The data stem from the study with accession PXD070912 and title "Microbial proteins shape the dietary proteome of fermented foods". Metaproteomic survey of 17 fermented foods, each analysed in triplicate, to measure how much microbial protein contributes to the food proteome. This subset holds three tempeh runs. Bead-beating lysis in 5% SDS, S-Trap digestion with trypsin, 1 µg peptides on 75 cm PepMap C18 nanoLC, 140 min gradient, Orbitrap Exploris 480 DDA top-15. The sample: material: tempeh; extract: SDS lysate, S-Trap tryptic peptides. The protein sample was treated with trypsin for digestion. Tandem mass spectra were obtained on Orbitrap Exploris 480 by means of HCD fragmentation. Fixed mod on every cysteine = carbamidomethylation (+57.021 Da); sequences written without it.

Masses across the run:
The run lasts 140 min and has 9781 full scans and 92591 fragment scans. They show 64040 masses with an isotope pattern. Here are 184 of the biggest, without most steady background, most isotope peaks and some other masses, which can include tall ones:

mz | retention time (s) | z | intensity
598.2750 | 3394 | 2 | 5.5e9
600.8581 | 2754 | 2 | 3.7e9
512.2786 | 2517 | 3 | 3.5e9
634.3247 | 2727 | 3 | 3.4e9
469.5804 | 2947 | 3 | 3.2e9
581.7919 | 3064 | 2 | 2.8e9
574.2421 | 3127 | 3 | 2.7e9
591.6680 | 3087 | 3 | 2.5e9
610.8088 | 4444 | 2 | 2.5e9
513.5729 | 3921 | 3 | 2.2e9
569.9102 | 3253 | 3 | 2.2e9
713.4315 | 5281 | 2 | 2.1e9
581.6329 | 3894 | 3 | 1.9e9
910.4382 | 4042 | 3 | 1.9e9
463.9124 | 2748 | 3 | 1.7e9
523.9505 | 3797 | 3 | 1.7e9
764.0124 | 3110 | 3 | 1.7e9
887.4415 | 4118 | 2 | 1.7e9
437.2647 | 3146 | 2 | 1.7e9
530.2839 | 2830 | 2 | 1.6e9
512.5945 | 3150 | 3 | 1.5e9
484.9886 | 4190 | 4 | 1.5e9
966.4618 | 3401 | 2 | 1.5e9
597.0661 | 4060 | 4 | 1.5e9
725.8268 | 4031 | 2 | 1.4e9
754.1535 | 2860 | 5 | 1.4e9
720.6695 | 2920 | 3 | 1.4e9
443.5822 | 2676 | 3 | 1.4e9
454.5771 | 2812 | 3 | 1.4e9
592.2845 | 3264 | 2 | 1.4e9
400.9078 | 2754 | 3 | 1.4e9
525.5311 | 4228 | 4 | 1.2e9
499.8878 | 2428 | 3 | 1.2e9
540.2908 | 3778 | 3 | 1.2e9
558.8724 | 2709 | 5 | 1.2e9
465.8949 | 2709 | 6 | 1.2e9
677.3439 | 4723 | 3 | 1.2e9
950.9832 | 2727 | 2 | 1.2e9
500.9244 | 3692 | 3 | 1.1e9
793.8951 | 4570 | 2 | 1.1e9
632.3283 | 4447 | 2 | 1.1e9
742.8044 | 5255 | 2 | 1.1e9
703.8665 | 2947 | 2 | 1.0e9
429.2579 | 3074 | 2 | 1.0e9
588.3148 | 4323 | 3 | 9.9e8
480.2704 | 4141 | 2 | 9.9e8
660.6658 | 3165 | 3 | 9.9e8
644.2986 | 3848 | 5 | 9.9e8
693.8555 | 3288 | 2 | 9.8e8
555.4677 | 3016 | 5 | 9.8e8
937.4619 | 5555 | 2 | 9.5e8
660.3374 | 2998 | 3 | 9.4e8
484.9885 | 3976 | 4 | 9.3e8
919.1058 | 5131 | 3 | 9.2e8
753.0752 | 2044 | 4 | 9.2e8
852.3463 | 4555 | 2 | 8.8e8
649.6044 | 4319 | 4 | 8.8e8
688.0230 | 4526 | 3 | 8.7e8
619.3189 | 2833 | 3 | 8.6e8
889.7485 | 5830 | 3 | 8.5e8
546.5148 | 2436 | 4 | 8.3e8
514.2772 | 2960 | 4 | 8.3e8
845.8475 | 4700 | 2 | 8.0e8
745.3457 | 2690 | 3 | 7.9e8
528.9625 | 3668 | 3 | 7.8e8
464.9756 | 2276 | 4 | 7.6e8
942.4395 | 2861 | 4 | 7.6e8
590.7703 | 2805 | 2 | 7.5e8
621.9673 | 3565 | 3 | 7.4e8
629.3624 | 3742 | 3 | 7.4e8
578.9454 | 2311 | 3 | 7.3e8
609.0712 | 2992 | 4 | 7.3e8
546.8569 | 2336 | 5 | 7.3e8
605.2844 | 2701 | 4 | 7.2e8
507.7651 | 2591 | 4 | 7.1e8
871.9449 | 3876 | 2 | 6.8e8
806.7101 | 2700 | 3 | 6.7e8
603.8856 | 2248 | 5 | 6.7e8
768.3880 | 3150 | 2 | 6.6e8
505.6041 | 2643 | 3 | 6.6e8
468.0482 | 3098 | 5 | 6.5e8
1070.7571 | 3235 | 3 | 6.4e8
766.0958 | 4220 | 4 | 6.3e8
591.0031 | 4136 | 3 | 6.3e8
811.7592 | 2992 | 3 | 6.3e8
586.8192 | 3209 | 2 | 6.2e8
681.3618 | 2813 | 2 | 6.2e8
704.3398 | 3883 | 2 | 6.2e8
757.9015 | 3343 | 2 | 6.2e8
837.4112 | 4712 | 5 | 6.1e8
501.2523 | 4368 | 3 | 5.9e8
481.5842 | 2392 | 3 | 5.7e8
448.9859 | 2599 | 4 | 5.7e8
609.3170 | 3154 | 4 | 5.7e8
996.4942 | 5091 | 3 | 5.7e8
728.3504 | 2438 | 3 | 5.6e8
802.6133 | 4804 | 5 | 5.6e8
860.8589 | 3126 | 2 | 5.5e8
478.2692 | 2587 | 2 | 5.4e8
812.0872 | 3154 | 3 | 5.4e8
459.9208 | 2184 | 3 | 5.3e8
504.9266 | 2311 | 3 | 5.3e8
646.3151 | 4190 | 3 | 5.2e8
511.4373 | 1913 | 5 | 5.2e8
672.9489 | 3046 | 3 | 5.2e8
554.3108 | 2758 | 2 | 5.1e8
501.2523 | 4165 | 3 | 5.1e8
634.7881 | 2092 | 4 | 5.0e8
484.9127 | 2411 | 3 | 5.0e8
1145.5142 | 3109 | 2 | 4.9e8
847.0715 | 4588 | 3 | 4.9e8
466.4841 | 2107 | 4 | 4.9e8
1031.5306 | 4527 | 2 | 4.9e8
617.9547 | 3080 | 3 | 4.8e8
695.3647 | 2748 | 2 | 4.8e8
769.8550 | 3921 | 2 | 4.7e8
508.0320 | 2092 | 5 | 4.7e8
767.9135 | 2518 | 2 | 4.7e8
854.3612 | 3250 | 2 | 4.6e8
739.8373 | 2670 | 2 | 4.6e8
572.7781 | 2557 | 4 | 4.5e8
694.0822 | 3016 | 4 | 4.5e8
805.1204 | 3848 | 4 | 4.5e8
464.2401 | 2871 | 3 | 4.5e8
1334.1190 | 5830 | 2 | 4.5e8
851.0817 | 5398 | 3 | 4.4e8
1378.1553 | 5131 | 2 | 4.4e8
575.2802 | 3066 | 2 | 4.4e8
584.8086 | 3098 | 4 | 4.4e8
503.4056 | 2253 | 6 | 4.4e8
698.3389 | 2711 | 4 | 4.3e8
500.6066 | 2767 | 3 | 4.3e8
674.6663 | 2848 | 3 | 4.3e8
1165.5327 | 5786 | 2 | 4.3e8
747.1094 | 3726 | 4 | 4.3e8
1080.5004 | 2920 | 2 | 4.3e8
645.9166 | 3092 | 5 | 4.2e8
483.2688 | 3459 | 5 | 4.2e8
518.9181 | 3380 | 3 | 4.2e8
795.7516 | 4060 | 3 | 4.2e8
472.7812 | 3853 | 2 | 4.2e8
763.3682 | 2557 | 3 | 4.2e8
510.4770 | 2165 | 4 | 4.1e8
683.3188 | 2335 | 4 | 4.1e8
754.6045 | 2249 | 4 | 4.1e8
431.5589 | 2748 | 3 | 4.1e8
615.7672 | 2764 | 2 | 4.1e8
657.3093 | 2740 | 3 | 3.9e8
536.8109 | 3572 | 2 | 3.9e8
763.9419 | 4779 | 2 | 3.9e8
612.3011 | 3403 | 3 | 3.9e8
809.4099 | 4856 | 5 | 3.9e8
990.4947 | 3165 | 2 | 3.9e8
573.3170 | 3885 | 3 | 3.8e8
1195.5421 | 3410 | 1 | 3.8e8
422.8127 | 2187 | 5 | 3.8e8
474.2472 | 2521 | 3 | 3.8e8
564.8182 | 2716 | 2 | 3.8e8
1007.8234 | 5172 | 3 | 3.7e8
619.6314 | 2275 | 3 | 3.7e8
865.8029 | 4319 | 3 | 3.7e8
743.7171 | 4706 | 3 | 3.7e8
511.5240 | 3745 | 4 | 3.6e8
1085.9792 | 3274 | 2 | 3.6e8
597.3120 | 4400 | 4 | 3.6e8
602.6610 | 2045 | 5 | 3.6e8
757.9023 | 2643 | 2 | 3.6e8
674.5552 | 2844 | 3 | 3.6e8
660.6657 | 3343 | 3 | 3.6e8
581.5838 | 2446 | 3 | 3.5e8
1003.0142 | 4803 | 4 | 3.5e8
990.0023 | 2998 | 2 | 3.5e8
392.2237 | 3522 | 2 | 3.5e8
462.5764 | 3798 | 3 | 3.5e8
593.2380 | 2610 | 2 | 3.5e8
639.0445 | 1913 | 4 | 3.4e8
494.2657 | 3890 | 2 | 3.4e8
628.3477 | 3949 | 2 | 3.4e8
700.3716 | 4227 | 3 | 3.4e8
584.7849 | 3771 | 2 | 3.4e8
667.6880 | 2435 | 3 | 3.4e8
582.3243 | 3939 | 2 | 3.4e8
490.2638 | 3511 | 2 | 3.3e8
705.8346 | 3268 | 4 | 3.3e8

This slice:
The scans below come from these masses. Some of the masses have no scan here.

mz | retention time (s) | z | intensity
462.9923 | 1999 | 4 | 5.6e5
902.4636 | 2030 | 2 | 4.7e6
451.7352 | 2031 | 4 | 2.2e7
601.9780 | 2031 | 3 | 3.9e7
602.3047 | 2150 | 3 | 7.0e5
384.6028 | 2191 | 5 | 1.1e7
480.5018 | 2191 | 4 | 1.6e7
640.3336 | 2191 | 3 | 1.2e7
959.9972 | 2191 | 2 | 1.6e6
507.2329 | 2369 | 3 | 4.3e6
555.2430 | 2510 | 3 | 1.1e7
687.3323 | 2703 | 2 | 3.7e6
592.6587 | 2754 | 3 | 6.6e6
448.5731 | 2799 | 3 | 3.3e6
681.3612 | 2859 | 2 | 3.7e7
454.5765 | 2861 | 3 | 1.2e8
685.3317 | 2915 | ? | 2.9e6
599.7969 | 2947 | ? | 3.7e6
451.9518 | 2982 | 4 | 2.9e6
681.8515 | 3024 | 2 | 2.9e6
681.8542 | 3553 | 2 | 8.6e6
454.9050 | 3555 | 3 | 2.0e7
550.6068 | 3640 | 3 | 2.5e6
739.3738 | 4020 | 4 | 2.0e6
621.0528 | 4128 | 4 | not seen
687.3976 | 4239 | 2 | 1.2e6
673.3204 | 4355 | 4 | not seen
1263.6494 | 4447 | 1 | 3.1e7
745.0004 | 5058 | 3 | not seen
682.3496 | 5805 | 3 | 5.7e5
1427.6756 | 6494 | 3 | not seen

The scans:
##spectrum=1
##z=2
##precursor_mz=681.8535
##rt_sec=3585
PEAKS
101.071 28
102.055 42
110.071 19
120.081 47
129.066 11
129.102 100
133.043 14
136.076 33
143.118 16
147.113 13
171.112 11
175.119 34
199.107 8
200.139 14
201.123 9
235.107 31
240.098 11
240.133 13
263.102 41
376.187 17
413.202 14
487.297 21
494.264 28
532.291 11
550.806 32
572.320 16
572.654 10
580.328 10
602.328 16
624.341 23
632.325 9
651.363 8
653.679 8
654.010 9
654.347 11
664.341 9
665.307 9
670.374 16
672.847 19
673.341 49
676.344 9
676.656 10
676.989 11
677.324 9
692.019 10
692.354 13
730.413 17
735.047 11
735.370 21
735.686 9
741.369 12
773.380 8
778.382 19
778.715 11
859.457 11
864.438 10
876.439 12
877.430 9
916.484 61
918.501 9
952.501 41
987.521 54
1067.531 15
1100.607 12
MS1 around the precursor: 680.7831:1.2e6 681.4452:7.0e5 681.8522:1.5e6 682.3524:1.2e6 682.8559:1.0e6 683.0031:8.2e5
Match: N[Deamidated]FLAGEKDNVVR [99%]
Matched peaks: y1 = 175.119; y4 = 487.297; y5 = 602.328; y6 = 730.413; y7 = 859.457; y8 = 916.484; y9 = 987.521; y9++ = 494.264; y10 = 1100.607; y10++ = 550.806; y11++ = 624.341; b2 = 263.102; b3 = 376.187; a2 = 235.107; p-H2O++ = 672.847; p-NH3++ = 673.341; AG-CO internal = 101.071; AG internal = 129.066; imm. E = 102.055; imm. F = 120.081

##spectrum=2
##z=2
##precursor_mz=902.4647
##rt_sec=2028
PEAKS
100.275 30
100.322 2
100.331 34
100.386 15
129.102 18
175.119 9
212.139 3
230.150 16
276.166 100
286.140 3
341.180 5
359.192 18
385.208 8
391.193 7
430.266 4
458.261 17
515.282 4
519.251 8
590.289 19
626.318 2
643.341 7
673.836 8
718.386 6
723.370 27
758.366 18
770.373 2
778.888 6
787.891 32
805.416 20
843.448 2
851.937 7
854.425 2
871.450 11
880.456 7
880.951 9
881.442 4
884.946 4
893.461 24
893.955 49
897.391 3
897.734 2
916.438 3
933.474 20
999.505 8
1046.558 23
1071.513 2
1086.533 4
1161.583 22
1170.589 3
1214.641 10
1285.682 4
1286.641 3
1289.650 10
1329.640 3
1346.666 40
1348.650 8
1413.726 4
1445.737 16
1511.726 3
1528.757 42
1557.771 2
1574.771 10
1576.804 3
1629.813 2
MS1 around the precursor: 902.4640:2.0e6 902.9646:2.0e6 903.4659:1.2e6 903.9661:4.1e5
Match: TKEVGQDIQSKAQDTR [99%]
Matched peaks: y1 = 175.119; y2 = 276.166; y3 = 391.193; y4 = 519.251; y5 = 590.289; y6 = 718.386; y7 = 805.416; y8 = 933.474; y9 = 1046.558; y10 = 1161.583; y11 = 1289.650; y12 = 1346.666; y12++ = 673.836; y13 = 1445.737; y13++ = 723.370; y14 = 1574.771; y14++ = 787.891; y15++ = 851.937; b2 = 230.150; b3 = 359.192; b4 = 458.261; b5 = 515.282; b6 = 643.341; b7 = 758.366; b8 = 871.450; b9 = 999.505; b10 = 1086.533; b11 = 1214.641; b12 = 1285.682; b13 = 1413.726; b14 = 1528.757; b15 = 1629.813; y12-NH3 = 1329.640; y14-H2O++ = 778.888; b2-H2O = 212.139; b3-H2O = 341.180; b6-NH3 = 626.318; b8-NH3 = 854.425; b14-NH3 = 1511.726; a4 = 430.266; p-H2O++ = 893.461; p-NH3++ = 893.955; EVG internal = 286.140

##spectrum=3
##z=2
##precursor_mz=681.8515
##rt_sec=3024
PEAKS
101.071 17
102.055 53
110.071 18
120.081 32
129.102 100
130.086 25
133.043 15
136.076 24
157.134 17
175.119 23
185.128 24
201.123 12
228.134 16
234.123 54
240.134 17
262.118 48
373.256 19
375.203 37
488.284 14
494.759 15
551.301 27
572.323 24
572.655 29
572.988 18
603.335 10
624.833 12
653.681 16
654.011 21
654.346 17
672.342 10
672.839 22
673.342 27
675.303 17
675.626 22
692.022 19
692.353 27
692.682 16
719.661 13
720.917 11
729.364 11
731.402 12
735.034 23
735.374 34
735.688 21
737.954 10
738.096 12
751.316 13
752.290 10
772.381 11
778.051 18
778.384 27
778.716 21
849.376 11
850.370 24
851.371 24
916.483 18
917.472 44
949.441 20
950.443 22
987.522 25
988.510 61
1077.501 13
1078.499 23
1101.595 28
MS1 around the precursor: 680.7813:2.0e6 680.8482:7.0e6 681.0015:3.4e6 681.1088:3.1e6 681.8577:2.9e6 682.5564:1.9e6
Match: NFLAGEKDN[Deamidated]VVR [99%]
Matched peaks: y1 = 175.119; y3 = 373.256; y4 = 488.284; y6 = 731.402; y8 = 917.472; y9 = 988.510; y9++ = 494.759; y10 = 1101.595; y10++ = 551.301; y11++ = 624.833; b2 = 262.118; b3 = 375.203; a2 = 234.123; p-NH3++ = 673.342; imm. E = 102.055; imm. F = 120.081

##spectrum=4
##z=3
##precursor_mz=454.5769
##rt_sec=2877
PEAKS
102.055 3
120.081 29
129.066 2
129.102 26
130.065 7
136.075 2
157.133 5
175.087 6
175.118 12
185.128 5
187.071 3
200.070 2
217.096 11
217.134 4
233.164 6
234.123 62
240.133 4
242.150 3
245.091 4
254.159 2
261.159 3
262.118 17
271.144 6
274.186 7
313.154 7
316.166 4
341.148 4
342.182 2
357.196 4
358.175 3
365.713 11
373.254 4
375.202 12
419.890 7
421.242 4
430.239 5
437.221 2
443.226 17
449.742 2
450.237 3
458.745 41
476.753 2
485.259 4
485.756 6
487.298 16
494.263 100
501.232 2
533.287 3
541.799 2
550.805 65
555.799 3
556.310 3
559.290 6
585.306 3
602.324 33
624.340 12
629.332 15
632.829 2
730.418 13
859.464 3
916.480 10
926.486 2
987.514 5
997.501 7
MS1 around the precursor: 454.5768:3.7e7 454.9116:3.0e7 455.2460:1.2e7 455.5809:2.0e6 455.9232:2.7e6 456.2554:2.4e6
Compared with scan 3, the neutral mass is about 0.98 Da lighter. The peaks in common include scan 3's b2, b3, y1 and y3. Shifted by that mass, divided by the ion's charge: that scan's y4 to 487.298, y6 to 730.418, y8 to 916.480, y9 to 987.514, y9++ to 494.263.
Match: NFLAGEKDNVVR [99%]
Matched peaks: y1 = 175.118; y2 = 274.186; y3 = 373.254; y4 = 487.298; y5 = 602.324; y6 = 730.418; y6++ = 365.713; y7 = 859.464; y7++ = 430.239; y8 = 916.480; y8++ = 458.745; y9 = 987.514; y9++ = 494.263; y10++ = 550.805; y11++ = 624.340; b2 = 262.118; b3 = 375.202; y8-H2O++ = 449.742; y10-H2O++ = 541.799; b2-NH3 = 245.091; b3-H2O = 357.196; b3-NH3 = 358.175; a2 = 234.123; AG internal = 129.066; LA-CO internal = 157.133; LA internal = 185.128; GE internal = 187.071; FL-CO internal = 233.164; LAG internal = 242.150; FL internal = 261.159; imm. E = 102.055; imm. F = 120.081

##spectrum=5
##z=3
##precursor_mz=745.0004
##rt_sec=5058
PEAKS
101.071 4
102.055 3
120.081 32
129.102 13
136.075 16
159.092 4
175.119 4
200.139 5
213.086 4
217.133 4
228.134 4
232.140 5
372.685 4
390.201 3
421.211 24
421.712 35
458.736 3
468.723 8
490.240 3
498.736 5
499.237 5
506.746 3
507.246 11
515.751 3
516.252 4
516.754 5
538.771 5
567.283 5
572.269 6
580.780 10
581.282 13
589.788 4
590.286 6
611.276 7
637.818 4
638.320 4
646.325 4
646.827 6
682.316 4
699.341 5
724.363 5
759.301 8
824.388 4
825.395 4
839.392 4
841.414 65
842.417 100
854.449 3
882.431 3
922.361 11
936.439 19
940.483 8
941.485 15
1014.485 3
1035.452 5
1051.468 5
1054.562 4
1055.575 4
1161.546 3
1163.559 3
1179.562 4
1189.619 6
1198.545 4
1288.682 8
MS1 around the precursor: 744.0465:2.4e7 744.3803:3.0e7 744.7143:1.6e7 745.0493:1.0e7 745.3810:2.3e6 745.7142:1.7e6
Match: FGHGDSSAYLFDPDIYTDGR [99%]
Matched peaks: y1 = 175.119; y2 = 232.140; y5 = 611.276; y6 = 724.363; y7 = 839.392; y8 = 936.439; y8++ = 468.723; y9 = 1051.468; y10 = 1198.545; b8 = 759.301; b9 = 922.361; b10 = 1035.452; imm. F = 120.081; imm. Y = 136.075

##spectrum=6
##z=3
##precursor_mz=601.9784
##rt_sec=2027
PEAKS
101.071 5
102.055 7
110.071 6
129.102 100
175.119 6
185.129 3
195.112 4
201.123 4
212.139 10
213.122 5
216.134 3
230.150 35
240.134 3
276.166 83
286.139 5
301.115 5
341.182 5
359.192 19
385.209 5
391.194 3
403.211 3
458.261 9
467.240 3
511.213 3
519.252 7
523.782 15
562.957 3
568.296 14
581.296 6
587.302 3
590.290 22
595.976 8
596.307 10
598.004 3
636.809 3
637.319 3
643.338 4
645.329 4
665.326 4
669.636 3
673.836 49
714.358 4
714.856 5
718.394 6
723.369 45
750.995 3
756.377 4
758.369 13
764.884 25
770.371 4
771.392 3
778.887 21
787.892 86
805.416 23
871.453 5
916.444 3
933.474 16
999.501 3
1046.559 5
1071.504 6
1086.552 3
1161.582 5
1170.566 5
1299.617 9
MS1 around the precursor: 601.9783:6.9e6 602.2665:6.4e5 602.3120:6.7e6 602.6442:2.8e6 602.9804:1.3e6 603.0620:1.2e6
The same neutral mass as scan 2, at another charge and at about the same time. Recurring here: scan 2's y5, y7, y8, y9, y10, y12++, y13++ and y14++.
Match: TKEVGQDIQSKAQDTR [99%]
Matched peaks: y1 = 175.119; y2 = 276.166; y3 = 391.194; y4 = 519.252; y5 = 590.290; y7 = 805.416; y7++ = 403.211; y8 = 933.474; y8++ = 467.240; y9 = 1046.559; y9++ = 523.782; y10 = 1161.582; y10++ = 581.296; y11++ = 645.329; y12++ = 673.836; y13++ = 723.369; y14++ = 787.892; y15+++ = 568.296; b2 = 230.150; b3 = 359.192; b4 = 458.261; b6 = 643.338; b7 = 758.369; b8 = 871.453; b9 = 999.501; b10 = 1086.552; b14++ = 764.884; y8-NH3 = 916.444; y11-NH3++ = 636.809; y12-NH3++ = 665.326; y13-NH3++ = 714.856; y14-H2O++ = 778.887; b2-H2O = 212.139; b2-NH3 = 213.122; b3-H2O = 341.182; b14-NH3++ = 756.377; p-H2O+++ = 595.976; p-NH3+++ = 596.307; SK internal = 216.134; EVG internal = 286.139; GQD internal = 301.115; imm. Q = 101.071; imm. E = 102.055

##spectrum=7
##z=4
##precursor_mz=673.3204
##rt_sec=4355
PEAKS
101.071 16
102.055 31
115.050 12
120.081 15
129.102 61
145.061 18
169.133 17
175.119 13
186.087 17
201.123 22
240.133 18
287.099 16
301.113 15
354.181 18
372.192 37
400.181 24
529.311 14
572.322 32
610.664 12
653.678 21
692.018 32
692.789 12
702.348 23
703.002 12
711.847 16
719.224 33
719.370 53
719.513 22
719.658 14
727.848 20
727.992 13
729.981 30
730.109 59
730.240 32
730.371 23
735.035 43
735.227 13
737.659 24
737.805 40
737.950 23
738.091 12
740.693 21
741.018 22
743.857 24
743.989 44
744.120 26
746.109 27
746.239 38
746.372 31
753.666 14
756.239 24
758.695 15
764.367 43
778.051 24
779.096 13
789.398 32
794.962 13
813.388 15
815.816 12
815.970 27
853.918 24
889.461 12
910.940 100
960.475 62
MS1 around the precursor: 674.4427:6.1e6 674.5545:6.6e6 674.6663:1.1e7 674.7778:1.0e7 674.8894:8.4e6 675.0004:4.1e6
Match: GGN[Deamidated]GIADGQVNETNLREAMEAVCKR [85%]
Matched peaks: y1 = 175.119; y13++ = 789.398; y14++ = 853.918; y15++ = 910.940; y16++ = 960.475; y18+++ = 702.348; y19+++ = 740.693; y20+++ = 764.367; b2 = 115.050; b4 = 287.099; b5 = 400.181; DGQ internal = 301.113; imm. Q = 101.071; imm. E = 102.055

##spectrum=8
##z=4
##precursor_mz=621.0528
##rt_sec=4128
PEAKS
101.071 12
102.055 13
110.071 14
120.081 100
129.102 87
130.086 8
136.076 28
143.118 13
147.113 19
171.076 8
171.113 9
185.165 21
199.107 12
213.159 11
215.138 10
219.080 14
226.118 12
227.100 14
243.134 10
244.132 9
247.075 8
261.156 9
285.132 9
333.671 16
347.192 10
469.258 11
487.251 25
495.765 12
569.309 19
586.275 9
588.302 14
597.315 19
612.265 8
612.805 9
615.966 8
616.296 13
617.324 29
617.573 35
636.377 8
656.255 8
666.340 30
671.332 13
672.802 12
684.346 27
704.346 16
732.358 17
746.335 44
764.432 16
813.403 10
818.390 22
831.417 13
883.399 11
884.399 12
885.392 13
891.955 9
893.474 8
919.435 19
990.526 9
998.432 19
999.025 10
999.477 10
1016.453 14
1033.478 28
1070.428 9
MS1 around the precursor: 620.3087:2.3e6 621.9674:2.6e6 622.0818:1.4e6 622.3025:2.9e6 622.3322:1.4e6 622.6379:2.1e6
Match: DMLDRHFKGEDFPEQNYIVK [90%]
Matched peaks: y1 = 147.113; y5 = 636.377; y6 = 764.432; y7 = 893.474; y8 = 990.526; y8++ = 495.765; y9++ = 569.309; b2 = 247.075; b11++ = 672.802; b12++ = 746.335; y1-H2O = 129.102; y1-NH3 = 130.086; y8-NH3++ = 487.251; a2 = 219.080; imm. Q = 101.071; imm. E = 102.055; imm. H = 110.071; imm. F = 120.081; imm. Y = 136.076
Probable second peptide in the scan: HFLAQSFNTNEDIAEK (3+), giving y3 = 347.192; b4 = 469.258; b5 = 597.315; b6 = 684.346; y6 = 704.346; y7 = 818.390; b7 = 831.417; y8 = 919.435; y9 = 1033.478

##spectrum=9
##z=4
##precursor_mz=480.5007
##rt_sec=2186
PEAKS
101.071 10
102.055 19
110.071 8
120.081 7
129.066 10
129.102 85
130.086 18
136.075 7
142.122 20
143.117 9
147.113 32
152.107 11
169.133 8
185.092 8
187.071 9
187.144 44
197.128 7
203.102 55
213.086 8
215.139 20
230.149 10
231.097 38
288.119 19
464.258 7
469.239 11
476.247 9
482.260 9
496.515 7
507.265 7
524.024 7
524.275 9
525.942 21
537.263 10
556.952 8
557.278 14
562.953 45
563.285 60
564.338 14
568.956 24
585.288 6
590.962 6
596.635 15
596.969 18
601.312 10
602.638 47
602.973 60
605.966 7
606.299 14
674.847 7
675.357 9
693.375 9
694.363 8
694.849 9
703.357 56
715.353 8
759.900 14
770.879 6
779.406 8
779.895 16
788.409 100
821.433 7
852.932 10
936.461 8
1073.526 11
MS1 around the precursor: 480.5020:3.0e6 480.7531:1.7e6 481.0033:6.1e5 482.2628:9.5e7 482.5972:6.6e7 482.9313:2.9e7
Match: LTEGLGFKHDQESTTKK [99%]
Matched peaks: y1 = 147.113; y5 = 564.338; y6 = 693.375; y7 = 821.433; y8 = 936.461; y9 = 1073.526; y9++ = 537.263; y10++ = 601.312; y11++ = 674.847; y12++ = 703.357; y12+++ = 469.239; y13++ = 759.900; y14++ = 788.409; y14+++ = 525.942; y15++ = 852.932; y15+++ = 568.956; y16+++ = 602.638; b2 = 215.139; y1-H2O = 129.102; y1-NH3 = 130.086; y4-H2O++ = 230.149; y12-NH3++ = 694.849; y14-H2O++ = 779.406; y14-NH3++ = 779.895; b2-H2O = 197.128; a2 = 187.144; p-NH3++++ = 476.247; TT-H2O internal = 185.092; EG internal = 187.071; TT internal = 203.102; TE-H2O internal = 213.086; TE internal = 231.097; TEG internal = 288.119; imm. Q = 101.071; imm. E = 102.055; imm. H = 110.071; imm. F = 120.081; y16+++ 13C = 602.973

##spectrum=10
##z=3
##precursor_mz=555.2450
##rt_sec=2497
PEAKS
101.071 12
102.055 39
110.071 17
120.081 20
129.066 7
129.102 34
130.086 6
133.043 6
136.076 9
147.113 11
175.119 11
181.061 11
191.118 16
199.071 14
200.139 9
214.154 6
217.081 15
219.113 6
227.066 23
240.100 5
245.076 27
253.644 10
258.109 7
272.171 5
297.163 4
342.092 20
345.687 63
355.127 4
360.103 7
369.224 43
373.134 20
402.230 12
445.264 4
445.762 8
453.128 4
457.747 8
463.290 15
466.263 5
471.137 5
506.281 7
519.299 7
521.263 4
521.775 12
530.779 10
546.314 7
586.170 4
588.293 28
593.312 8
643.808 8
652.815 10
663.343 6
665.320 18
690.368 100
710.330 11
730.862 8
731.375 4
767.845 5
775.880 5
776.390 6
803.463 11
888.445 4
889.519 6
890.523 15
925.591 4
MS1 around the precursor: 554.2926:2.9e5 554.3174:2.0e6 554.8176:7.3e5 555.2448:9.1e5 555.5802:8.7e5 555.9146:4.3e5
Match: EDDEDEQIPSHPPR [99%]
Matched peaks: y1 = 175.119; y2 = 272.171; y3 = 369.224; y4 = 506.281; y4++ = 253.644; y5 = 593.312; y5++ = 297.163; y6 = 690.368; y6++ = 345.687; y7 = 803.463; y7++ = 402.230; y8++ = 466.263; y9++ = 530.779; y10++ = 588.293; y11++ = 652.815; y12++ = 710.330; y13++ = 767.845; b2 = 245.076; b3 = 360.103; y8-NH3++ = 457.747; y9-H2O++ = 521.775; y11-H2O++ = 643.808; b2-H2O = 227.066; b3-H2O = 342.092; b4-H2O = 471.137; b5-H2O = 586.170; a1 = 102.055; a2 = 217.081; EQ-H2O internal = 240.100; EQ internal = 258.109; DEQ-H2O internal = 355.127; DEQ internal = 373.134; imm. Q = 101.071; imm. H = 110.071

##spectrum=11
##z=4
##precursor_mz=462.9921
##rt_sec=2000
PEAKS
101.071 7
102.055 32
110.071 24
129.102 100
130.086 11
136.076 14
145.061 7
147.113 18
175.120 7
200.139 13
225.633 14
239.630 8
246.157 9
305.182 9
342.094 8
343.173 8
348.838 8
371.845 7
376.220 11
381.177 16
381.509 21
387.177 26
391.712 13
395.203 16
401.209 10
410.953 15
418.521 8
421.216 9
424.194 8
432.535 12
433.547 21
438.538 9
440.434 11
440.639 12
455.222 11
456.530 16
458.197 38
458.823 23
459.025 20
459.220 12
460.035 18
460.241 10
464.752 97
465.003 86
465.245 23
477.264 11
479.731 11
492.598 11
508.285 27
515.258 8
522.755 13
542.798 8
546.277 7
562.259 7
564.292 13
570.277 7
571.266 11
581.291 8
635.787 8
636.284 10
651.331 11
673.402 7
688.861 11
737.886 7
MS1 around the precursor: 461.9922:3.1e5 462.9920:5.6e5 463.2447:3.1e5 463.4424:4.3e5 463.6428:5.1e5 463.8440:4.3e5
Match: AKTFDEKHQLSSTASAK [90%]
Matched peaks: y1 = 147.113; y3 = 305.182; y4 = 376.220; y5 = 477.264; y6 = 564.292; y7 = 651.331; b2 = 200.139; y1-H2O = 129.102; y1-NH3 = 130.086; y5-NH3 = 460.241; imm. Q = 101.071; imm. E = 102.055; imm. H = 110.071

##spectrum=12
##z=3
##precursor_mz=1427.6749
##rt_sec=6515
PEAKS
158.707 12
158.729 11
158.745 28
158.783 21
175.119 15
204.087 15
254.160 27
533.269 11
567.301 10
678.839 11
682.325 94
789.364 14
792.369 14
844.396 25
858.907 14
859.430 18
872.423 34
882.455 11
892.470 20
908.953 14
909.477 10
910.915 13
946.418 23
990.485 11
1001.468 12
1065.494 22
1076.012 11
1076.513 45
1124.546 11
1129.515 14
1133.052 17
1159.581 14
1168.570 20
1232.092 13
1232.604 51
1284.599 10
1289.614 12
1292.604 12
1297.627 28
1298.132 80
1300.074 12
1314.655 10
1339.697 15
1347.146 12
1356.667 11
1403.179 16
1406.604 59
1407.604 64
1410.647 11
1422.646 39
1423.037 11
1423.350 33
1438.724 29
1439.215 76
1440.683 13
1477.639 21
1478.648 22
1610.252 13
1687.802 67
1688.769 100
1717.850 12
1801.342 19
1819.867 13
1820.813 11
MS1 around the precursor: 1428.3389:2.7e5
Match: RPQGQDPIKYGDVFDVYGDLAQMPIAPEDAAMMQSAEAR [90%]
Matched peaks: y1 = 175.119; y5 = 533.269; y7 = 792.369; y10 = 1065.494; y13 = 1406.604; y14 = 1477.639; y16 = 1687.802; y16++ = 844.396; b2 = 254.160; b5 = 567.301; b6 = 682.325; b8 = 892.470; b15++ = 858.907; b19++ = 1076.012; b22++ = 1232.092; b23++ = 1297.627; b21-NH3++ = 1159.581; b23++ 13C = 1298.132; y13 13C = 1407.604; y14 13C = 1478.648

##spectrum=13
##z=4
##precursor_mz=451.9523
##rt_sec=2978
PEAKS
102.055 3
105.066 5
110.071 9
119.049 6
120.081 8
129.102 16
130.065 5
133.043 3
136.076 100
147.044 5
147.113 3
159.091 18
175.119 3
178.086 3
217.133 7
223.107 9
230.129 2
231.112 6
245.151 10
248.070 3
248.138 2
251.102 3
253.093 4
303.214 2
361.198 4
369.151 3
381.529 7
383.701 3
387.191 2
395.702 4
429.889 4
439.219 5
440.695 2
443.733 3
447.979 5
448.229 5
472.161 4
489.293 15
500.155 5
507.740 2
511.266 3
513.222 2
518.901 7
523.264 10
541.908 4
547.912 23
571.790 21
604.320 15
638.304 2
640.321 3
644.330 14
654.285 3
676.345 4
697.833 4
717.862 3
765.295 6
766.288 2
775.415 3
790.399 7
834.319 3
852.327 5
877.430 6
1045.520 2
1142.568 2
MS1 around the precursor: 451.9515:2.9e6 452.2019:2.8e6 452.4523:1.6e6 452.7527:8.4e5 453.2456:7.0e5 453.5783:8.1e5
Match: YSCDHPPASWDWRK [99%]
Matched peaks: y1 = 147.113; y2 = 303.214; y3 = 489.293; y3++ = 245.151; y4 = 604.320; y5 = 790.399; y5++ = 395.702; y6 = 877.430; y6++ = 439.219; y8 = 1045.520; y8++ = 523.264; y9 = 1142.568; y9++ = 571.790; y9+++ = 381.529; y10++ = 640.321; y11++ = 697.833; y12+++ = 518.901; y13+++ = 547.912; b2 = 251.102; y1-H2O = 129.102; y5-NH3++ = 387.191; a2 = 223.107; SC internal = 248.070; DH internal = 253.093; SCDH internal = 500.155; PPASWD internal = 654.285; imm. H = 110.071; imm. C(cam) = 133.043; imm. Y = 136.076; imm. W = 159.091

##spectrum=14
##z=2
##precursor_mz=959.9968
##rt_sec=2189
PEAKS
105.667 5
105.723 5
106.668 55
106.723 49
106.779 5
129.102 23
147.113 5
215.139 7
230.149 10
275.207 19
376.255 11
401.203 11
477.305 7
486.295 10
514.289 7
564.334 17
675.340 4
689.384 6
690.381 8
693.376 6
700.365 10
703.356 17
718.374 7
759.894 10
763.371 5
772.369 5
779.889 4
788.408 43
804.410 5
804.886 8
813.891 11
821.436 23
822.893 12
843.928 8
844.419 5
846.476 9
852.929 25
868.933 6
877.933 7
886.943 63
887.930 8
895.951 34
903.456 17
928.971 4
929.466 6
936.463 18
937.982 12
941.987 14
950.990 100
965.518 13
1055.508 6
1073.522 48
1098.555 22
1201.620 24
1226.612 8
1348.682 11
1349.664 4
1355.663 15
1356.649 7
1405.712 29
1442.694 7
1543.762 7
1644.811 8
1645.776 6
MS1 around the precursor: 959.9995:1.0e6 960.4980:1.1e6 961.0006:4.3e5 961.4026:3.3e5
The same neutral mass as scan 9, in a different charge state and at about the same time. Shared peaks include scan 9's y6, y7, y8, y9, y12++, y13++, y14++ and y15++.
Match: LTEGLGFKHDQESTTKK [99%]
Matched peaks: y1 = 147.113; y2 = 275.207; y3 = 376.255; y4 = 477.305; y5 = 564.334; y6 = 693.376; y7 = 821.436; y8 = 936.463; y9 = 1073.522; y10 = 1201.620; y11 = 1348.682; y12 = 1405.712; y12++ = 703.356; y13++ = 759.894; y14++ = 788.408; y15++ = 852.929; y16++ = 903.456; b2 = 215.139; b4 = 401.203; b5 = 514.289; b7 = 718.374; b8 = 846.476; b10 = 1098.555; b11 = 1226.612; b12 = 1355.663; b13 = 1442.694; b14++ = 772.369; b15++ = 822.893; b16++ = 886.943; y1-H2O = 129.102; y7-NH3 = 804.410; y9-H2O = 1055.508; y14-NH3++ = 779.889; y15-H2O++ = 843.928; y15-NH3++ = 844.419; b7-H2O = 700.365; b9-H2O = 965.518; b14-H2O++ = 763.371; b15-H2O++ = 813.891; b16-H2O++ = 877.933; a5 = 486.295; a7 = 690.381; p-H2O++ = 950.990; TK internal = 230.149

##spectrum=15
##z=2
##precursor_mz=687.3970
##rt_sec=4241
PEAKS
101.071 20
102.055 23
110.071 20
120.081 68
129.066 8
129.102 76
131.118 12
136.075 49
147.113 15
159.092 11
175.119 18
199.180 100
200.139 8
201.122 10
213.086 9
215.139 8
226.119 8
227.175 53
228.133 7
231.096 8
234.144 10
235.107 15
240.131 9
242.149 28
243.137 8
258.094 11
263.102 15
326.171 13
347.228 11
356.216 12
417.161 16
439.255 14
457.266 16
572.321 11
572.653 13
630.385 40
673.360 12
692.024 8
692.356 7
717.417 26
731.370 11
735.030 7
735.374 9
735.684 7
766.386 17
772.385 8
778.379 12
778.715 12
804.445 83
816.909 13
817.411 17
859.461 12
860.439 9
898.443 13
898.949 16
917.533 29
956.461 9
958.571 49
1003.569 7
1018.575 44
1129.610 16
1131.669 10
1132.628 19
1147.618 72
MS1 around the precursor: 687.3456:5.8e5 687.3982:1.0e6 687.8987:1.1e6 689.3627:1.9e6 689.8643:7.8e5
Match: LIETLSSPSVLSK [99%]
Matched peaks: y1 = 147.113; y2 = 234.144; y3 = 347.228; y6 = 630.385; y7 = 717.417; y8 = 804.445; y9 = 917.533; y10 = 1018.575; y11 = 1147.618; b2 = 227.175; b3 = 356.216; b4 = 457.266; y1-H2O = 129.102; y11-H2O = 1129.610; b4-H2O = 439.255; a2 = 199.180; LS internal = 201.122; ET-H2O internal = 213.086; TL internal = 215.139; ET internal = 231.096; imm. E = 102.055

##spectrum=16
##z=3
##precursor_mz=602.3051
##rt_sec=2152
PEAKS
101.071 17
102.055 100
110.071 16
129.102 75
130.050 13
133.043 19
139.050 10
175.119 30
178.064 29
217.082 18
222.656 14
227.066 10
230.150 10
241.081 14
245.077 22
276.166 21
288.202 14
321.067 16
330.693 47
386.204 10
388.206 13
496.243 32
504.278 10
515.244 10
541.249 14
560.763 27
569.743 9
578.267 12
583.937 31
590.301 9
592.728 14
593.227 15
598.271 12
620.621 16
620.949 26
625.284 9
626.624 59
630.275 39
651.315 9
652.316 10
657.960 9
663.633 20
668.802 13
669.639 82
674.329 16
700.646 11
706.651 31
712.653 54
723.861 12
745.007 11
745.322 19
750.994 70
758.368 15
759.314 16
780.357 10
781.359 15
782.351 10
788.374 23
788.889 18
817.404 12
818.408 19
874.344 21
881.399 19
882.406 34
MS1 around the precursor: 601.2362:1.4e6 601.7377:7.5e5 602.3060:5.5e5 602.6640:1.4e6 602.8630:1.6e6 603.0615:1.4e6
Match: TKEVGQDIQSKAQ[Deamidated]DTR [35%]; TKEVGQDIQ[Deamidated]SKAQDTR [35%]
The doubt is over which residue is modified.
Matched peaks, assuming the first: y1 = 175.119; y2 = 276.166; y12++ = 674.329; y13++ = 723.861; b2 = 230.150; b7 = 758.368; imm. Q = 101.071; imm. E = 102.055

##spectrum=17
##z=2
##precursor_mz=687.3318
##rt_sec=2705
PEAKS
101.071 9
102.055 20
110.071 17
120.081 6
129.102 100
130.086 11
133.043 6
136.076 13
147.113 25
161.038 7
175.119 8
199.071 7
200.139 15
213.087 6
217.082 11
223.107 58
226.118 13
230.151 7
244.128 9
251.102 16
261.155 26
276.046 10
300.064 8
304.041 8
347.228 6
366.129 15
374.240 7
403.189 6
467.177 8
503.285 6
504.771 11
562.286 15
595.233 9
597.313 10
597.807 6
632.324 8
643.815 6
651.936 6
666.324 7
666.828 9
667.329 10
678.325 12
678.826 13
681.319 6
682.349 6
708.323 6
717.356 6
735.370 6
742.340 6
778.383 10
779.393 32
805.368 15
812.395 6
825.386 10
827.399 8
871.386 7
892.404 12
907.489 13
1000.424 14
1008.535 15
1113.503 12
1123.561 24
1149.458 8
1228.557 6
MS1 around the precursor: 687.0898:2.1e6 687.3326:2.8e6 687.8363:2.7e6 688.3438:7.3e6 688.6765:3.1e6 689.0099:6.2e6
Match: SYDTKFEEINK [99%]
Matched peaks: y1 = 147.113; y2 = 261.155; y3 = 374.240; y4 = 503.285; y5 = 632.324; y6 = 779.393; y7 = 907.489; y8 = 1008.535; y8++ = 504.771; y9 = 1123.561; y9++ = 562.286; y10++ = 643.815; b2 = 251.102; b3 = 366.129; b4 = 467.177; b6 = 742.340; b7 = 871.386; b8 = 1000.424; b9 = 1113.503; y1-H2O = 129.102; y1-NH3 = 130.086; y2-NH3 = 244.128; a2 = 223.107; p-H2O++ = 678.325; DT-H2O internal = 199.071; DT internal = 217.082; TK internal = 230.151; imm. E = 102.055; imm. F = 120.081; imm. Y = 136.076; p-H2O++ 13C = 678.826

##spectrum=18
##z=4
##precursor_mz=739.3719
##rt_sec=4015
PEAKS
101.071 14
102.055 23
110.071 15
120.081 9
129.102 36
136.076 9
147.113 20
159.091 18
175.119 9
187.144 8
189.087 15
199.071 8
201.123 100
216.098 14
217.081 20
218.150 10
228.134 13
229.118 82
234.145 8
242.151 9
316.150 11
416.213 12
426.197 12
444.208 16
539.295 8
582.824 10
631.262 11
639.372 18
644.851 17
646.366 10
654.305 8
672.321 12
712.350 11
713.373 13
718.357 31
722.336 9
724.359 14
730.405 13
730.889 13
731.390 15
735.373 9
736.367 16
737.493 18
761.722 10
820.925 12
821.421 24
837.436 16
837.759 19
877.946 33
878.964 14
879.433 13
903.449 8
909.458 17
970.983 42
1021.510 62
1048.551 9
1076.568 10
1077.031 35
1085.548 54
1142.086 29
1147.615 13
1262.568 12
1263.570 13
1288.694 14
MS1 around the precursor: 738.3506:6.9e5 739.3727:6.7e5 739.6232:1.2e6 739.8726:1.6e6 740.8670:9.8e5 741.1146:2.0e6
Match: VESEGGLIQTWNSQHPELKCAGVTVSK [99%]
Matched peaks: y1 = 147.113; y2 = 234.145; y8 = 821.421; y12 = 1288.694; y12++ = 644.851; y13++ = 713.373; y15++ = 820.925; y16++ = 877.946; y17++ = 970.983; y18++ = 1021.510; y19++ = 1085.548; y20++ = 1142.086; y20+++ = 761.722; y23+++ = 837.436; y25+++ = 909.458; b2 = 229.118; b3 = 316.150; b7 = 672.321; y1-H2O = 129.102; y19-NH3++ = 1077.031; b7-H2O = 654.305; a2 = 201.123; ES-CO internal = 189.087; ES-H2O internal = 199.071; SQ internal = 216.098; ES internal = 217.081; GGL internal = 228.134; IQ internal = 242.151; imm. Q = 101.071; imm. E = 102.055; imm. H = 110.071; imm. W = 159.091

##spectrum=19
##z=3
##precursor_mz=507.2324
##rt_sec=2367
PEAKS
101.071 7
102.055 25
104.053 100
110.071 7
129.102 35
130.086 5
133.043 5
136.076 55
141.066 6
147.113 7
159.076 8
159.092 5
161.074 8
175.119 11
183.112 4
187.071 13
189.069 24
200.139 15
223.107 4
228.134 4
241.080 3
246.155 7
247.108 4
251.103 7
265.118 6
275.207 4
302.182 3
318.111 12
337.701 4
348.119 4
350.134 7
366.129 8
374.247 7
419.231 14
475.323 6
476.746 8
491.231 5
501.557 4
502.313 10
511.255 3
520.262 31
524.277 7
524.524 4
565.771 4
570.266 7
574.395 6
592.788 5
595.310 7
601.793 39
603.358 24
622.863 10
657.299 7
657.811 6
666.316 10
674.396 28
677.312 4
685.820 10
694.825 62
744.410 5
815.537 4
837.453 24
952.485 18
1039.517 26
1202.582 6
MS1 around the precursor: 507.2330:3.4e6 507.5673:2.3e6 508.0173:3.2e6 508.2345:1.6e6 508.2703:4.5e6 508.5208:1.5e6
Match: MGEYSDYATQKAR [99%]
Matched peaks: y1 = 175.119; y2 = 246.155; y3 = 374.247; y4 = 502.313; y5 = 603.358; y5++ = 302.182; y6 = 674.396; y6++ = 337.701; y7 = 837.453; y7++ = 419.231; y8 = 952.485; y8++ = 476.746; y9 = 1039.517; y9++ = 520.262; y10 = 1202.582; y10++ = 601.793; y11++ = 666.316; y12++ = 694.825; b2 = 189.069; b3 = 318.111; y9-H2O++ = 511.255; y10-H2O++ = 592.788; y12-H2O++ = 685.820; a2 = 161.074; p-NH3+++ = 501.557; GE-CO internal = 159.076; GE internal = 187.071; KA internal = 200.139; YS-CO internal = 223.107; YS internal = 251.103; YSD-H2O internal = 348.119; GEY internal = 350.134; YSD internal = 366.129; imm. Q = 101.071; imm. E = 102.055; imm. M = 104.053; imm. Y = 136.076

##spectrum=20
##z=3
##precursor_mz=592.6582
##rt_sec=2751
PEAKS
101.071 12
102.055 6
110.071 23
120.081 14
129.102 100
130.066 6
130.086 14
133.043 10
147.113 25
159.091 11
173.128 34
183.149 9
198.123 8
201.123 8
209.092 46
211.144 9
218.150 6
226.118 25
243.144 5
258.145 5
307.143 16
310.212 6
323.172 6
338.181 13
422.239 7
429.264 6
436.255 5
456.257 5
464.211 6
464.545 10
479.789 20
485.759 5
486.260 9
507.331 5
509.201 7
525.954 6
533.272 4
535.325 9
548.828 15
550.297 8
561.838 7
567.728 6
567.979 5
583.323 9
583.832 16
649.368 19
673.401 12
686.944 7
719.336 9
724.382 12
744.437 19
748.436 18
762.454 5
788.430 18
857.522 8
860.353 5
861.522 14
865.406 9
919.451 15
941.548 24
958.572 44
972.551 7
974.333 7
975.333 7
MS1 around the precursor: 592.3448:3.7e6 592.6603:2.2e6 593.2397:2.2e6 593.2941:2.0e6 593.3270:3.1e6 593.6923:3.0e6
Match: SIKTTSWDLANNKVAK [99%]
Matched peaks: y1 = 147.113; y2 = 218.150; y6 = 673.401; y7 = 744.437; y8 = 857.522; y8++ = 429.264; y9 = 972.551; y13++ = 724.382; y14++ = 788.430; y14+++ = 525.954; b2 = 201.123; b8 = 919.451; y1-H2O = 129.102; y1-NH3 = 130.086; a2 = 173.128; NNKV internal = 456.257; imm. W = 159.091

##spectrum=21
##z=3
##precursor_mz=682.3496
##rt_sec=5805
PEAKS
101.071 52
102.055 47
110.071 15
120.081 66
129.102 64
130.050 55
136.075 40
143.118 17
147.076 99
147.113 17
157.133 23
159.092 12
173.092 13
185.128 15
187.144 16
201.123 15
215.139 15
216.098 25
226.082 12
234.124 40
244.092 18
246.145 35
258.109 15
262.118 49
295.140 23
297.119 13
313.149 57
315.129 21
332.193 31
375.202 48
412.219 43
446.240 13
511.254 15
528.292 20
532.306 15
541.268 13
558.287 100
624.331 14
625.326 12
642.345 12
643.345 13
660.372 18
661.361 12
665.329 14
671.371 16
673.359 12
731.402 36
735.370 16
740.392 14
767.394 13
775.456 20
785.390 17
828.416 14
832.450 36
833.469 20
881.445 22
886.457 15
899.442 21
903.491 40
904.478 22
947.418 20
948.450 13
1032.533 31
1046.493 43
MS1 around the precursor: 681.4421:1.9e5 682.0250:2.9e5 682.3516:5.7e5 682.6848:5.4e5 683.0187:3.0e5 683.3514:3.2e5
Match: NFLAGSQDNVISQIPSQVQ [99%]
Matched peaks: y1 = 147.076; y2 = 246.145; y5 = 558.287; y6 = 671.371; y8 = 886.457; b2 = 262.118; b3 = 375.202; b4 = 446.240; b9 = 947.418; b10 = 1046.493; y1-NH3 = 130.050; a2 = 234.124; AGS internal = 216.098; PSQ-H2O internal = 295.140; PSQ internal = 313.149; FLA internal = 332.193; PSQV internal = 412.219; imm. Q = 101.071; imm. F = 120.081

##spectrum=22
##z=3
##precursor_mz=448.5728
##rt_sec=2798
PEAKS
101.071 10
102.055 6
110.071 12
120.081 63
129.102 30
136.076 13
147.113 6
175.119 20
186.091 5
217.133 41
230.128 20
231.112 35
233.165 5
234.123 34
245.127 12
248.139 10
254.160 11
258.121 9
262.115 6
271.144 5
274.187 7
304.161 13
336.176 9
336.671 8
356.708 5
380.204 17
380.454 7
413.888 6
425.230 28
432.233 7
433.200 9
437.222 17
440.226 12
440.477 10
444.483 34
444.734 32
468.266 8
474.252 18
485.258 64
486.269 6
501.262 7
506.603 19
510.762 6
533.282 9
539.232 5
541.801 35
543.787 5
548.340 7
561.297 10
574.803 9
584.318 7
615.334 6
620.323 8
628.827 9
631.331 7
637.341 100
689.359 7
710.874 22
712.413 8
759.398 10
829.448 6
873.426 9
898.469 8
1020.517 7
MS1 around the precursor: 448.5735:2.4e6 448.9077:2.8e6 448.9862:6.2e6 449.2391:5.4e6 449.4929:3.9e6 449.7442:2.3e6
Compared with scan 4, this peptide measures about 18.01 Da lighter. Recurring here: that scan's b2, y1 and y2. Moved by the same mass, divided by the ion's charge: that scan's y5 to 584.318, y6 to 712.413, y6++ to 356.708, y8 to 898.469, y9++ to 485.258.
Match: NFLAGEKD[Dehydrated]NVVR [85%]
Matched peaks: y1 = 175.119; y2 = 274.187; y5 = 584.318; y6 = 712.413; y6++ = 356.708; y8 = 898.469; y9++ = 485.258; y10++ = 541.801; y11++ = 615.334; b2 = 262.115; y10-NH3++ = 533.282; a2 = 234.123; imm. E = 102.055; imm. F = 120.081

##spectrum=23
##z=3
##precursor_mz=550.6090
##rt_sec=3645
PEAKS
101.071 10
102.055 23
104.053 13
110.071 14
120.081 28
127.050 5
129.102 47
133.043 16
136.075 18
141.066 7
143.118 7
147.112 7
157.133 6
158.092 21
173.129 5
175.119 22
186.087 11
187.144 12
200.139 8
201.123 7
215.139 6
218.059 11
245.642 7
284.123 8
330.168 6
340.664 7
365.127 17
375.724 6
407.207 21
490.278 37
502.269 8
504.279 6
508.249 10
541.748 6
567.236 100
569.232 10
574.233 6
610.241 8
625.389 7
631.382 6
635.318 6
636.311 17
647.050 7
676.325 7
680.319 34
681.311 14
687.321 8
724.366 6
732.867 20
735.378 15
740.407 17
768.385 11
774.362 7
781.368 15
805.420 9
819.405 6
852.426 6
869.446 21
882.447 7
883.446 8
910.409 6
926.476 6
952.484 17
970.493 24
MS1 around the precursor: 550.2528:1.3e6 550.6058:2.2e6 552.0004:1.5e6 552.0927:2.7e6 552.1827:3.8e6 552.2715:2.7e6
Match: ACRDAISAN[Deamidated]SIPAFR [70%]
Matched peaks: y1 = 175.119; y4 = 490.278; y4++ = 245.642; y7 = 805.420; b5 = 574.233; b6 = 687.321; b7 = 774.362; y1-NH3 = 158.092; y14-NH3++ = 781.368; imm. F = 120.081; imm. C(cam) = 133.043

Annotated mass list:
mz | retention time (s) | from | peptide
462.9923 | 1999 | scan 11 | AKTFDEKHQLSSTASAK
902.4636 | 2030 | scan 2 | TKEVGQDIQSKAQDTR
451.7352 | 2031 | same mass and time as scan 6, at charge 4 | TKEVGQDIQSKAQDTR
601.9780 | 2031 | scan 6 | TKEVGQDIQSKAQDTR
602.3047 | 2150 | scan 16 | TKEVGQDIQSKAQ[Deamidated]DTR (only a guess)
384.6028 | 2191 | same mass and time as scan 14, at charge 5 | LTEGLGFKHDQESTTKK
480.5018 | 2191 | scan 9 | LTEGLGFKHDQESTTKK
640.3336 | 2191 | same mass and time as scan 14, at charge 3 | LTEGLGFKHDQESTTKK
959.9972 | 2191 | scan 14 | LTEGLGFKHDQESTTKK
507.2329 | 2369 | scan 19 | MGEYSDYATQKAR
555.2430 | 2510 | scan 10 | EDDEDEQIPSHPPR
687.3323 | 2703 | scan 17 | SYDTKFEEINK
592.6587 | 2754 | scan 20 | SIKTTSWDLANNKVAK
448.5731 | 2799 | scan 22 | NFLAGEKD[Dehydrated]NVVR
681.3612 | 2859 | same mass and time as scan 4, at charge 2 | NFLAGEKDNVVR
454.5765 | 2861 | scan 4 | NFLAGEKDNVVR
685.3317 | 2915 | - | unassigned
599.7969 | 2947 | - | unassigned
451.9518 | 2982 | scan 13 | YSCDHPPASWDWRK
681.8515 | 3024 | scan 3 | NFLAGEKDN[Deamidated]VVR
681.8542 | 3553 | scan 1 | N[Deamidated]FLAGEKDNVVR
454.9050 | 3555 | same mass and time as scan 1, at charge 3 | N[Deamidated]FLAGEKDNVVR
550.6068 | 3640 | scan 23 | ACRDAISAN[Deamidated]SIPAFR (uncertain)
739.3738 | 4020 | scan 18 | VESEGGLIQTWNSQHPELKCAGVTVSK
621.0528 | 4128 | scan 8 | DMLDRHFKGEDFPEQNYIVK
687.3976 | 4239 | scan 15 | LIETLSSPSVLSK
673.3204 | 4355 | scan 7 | GGN[Deamidated]GIADGQVNETNLREAMEAVCKR
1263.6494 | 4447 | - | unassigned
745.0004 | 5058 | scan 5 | FGHGDSSAYLFDPDIYTDGR
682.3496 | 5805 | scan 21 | NFLAGSQDNVISQIPSQVQ
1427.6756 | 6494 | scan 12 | RPQGQDPIKYGDVFDVYGDLAQMPIAPEDAAMMQSAEAR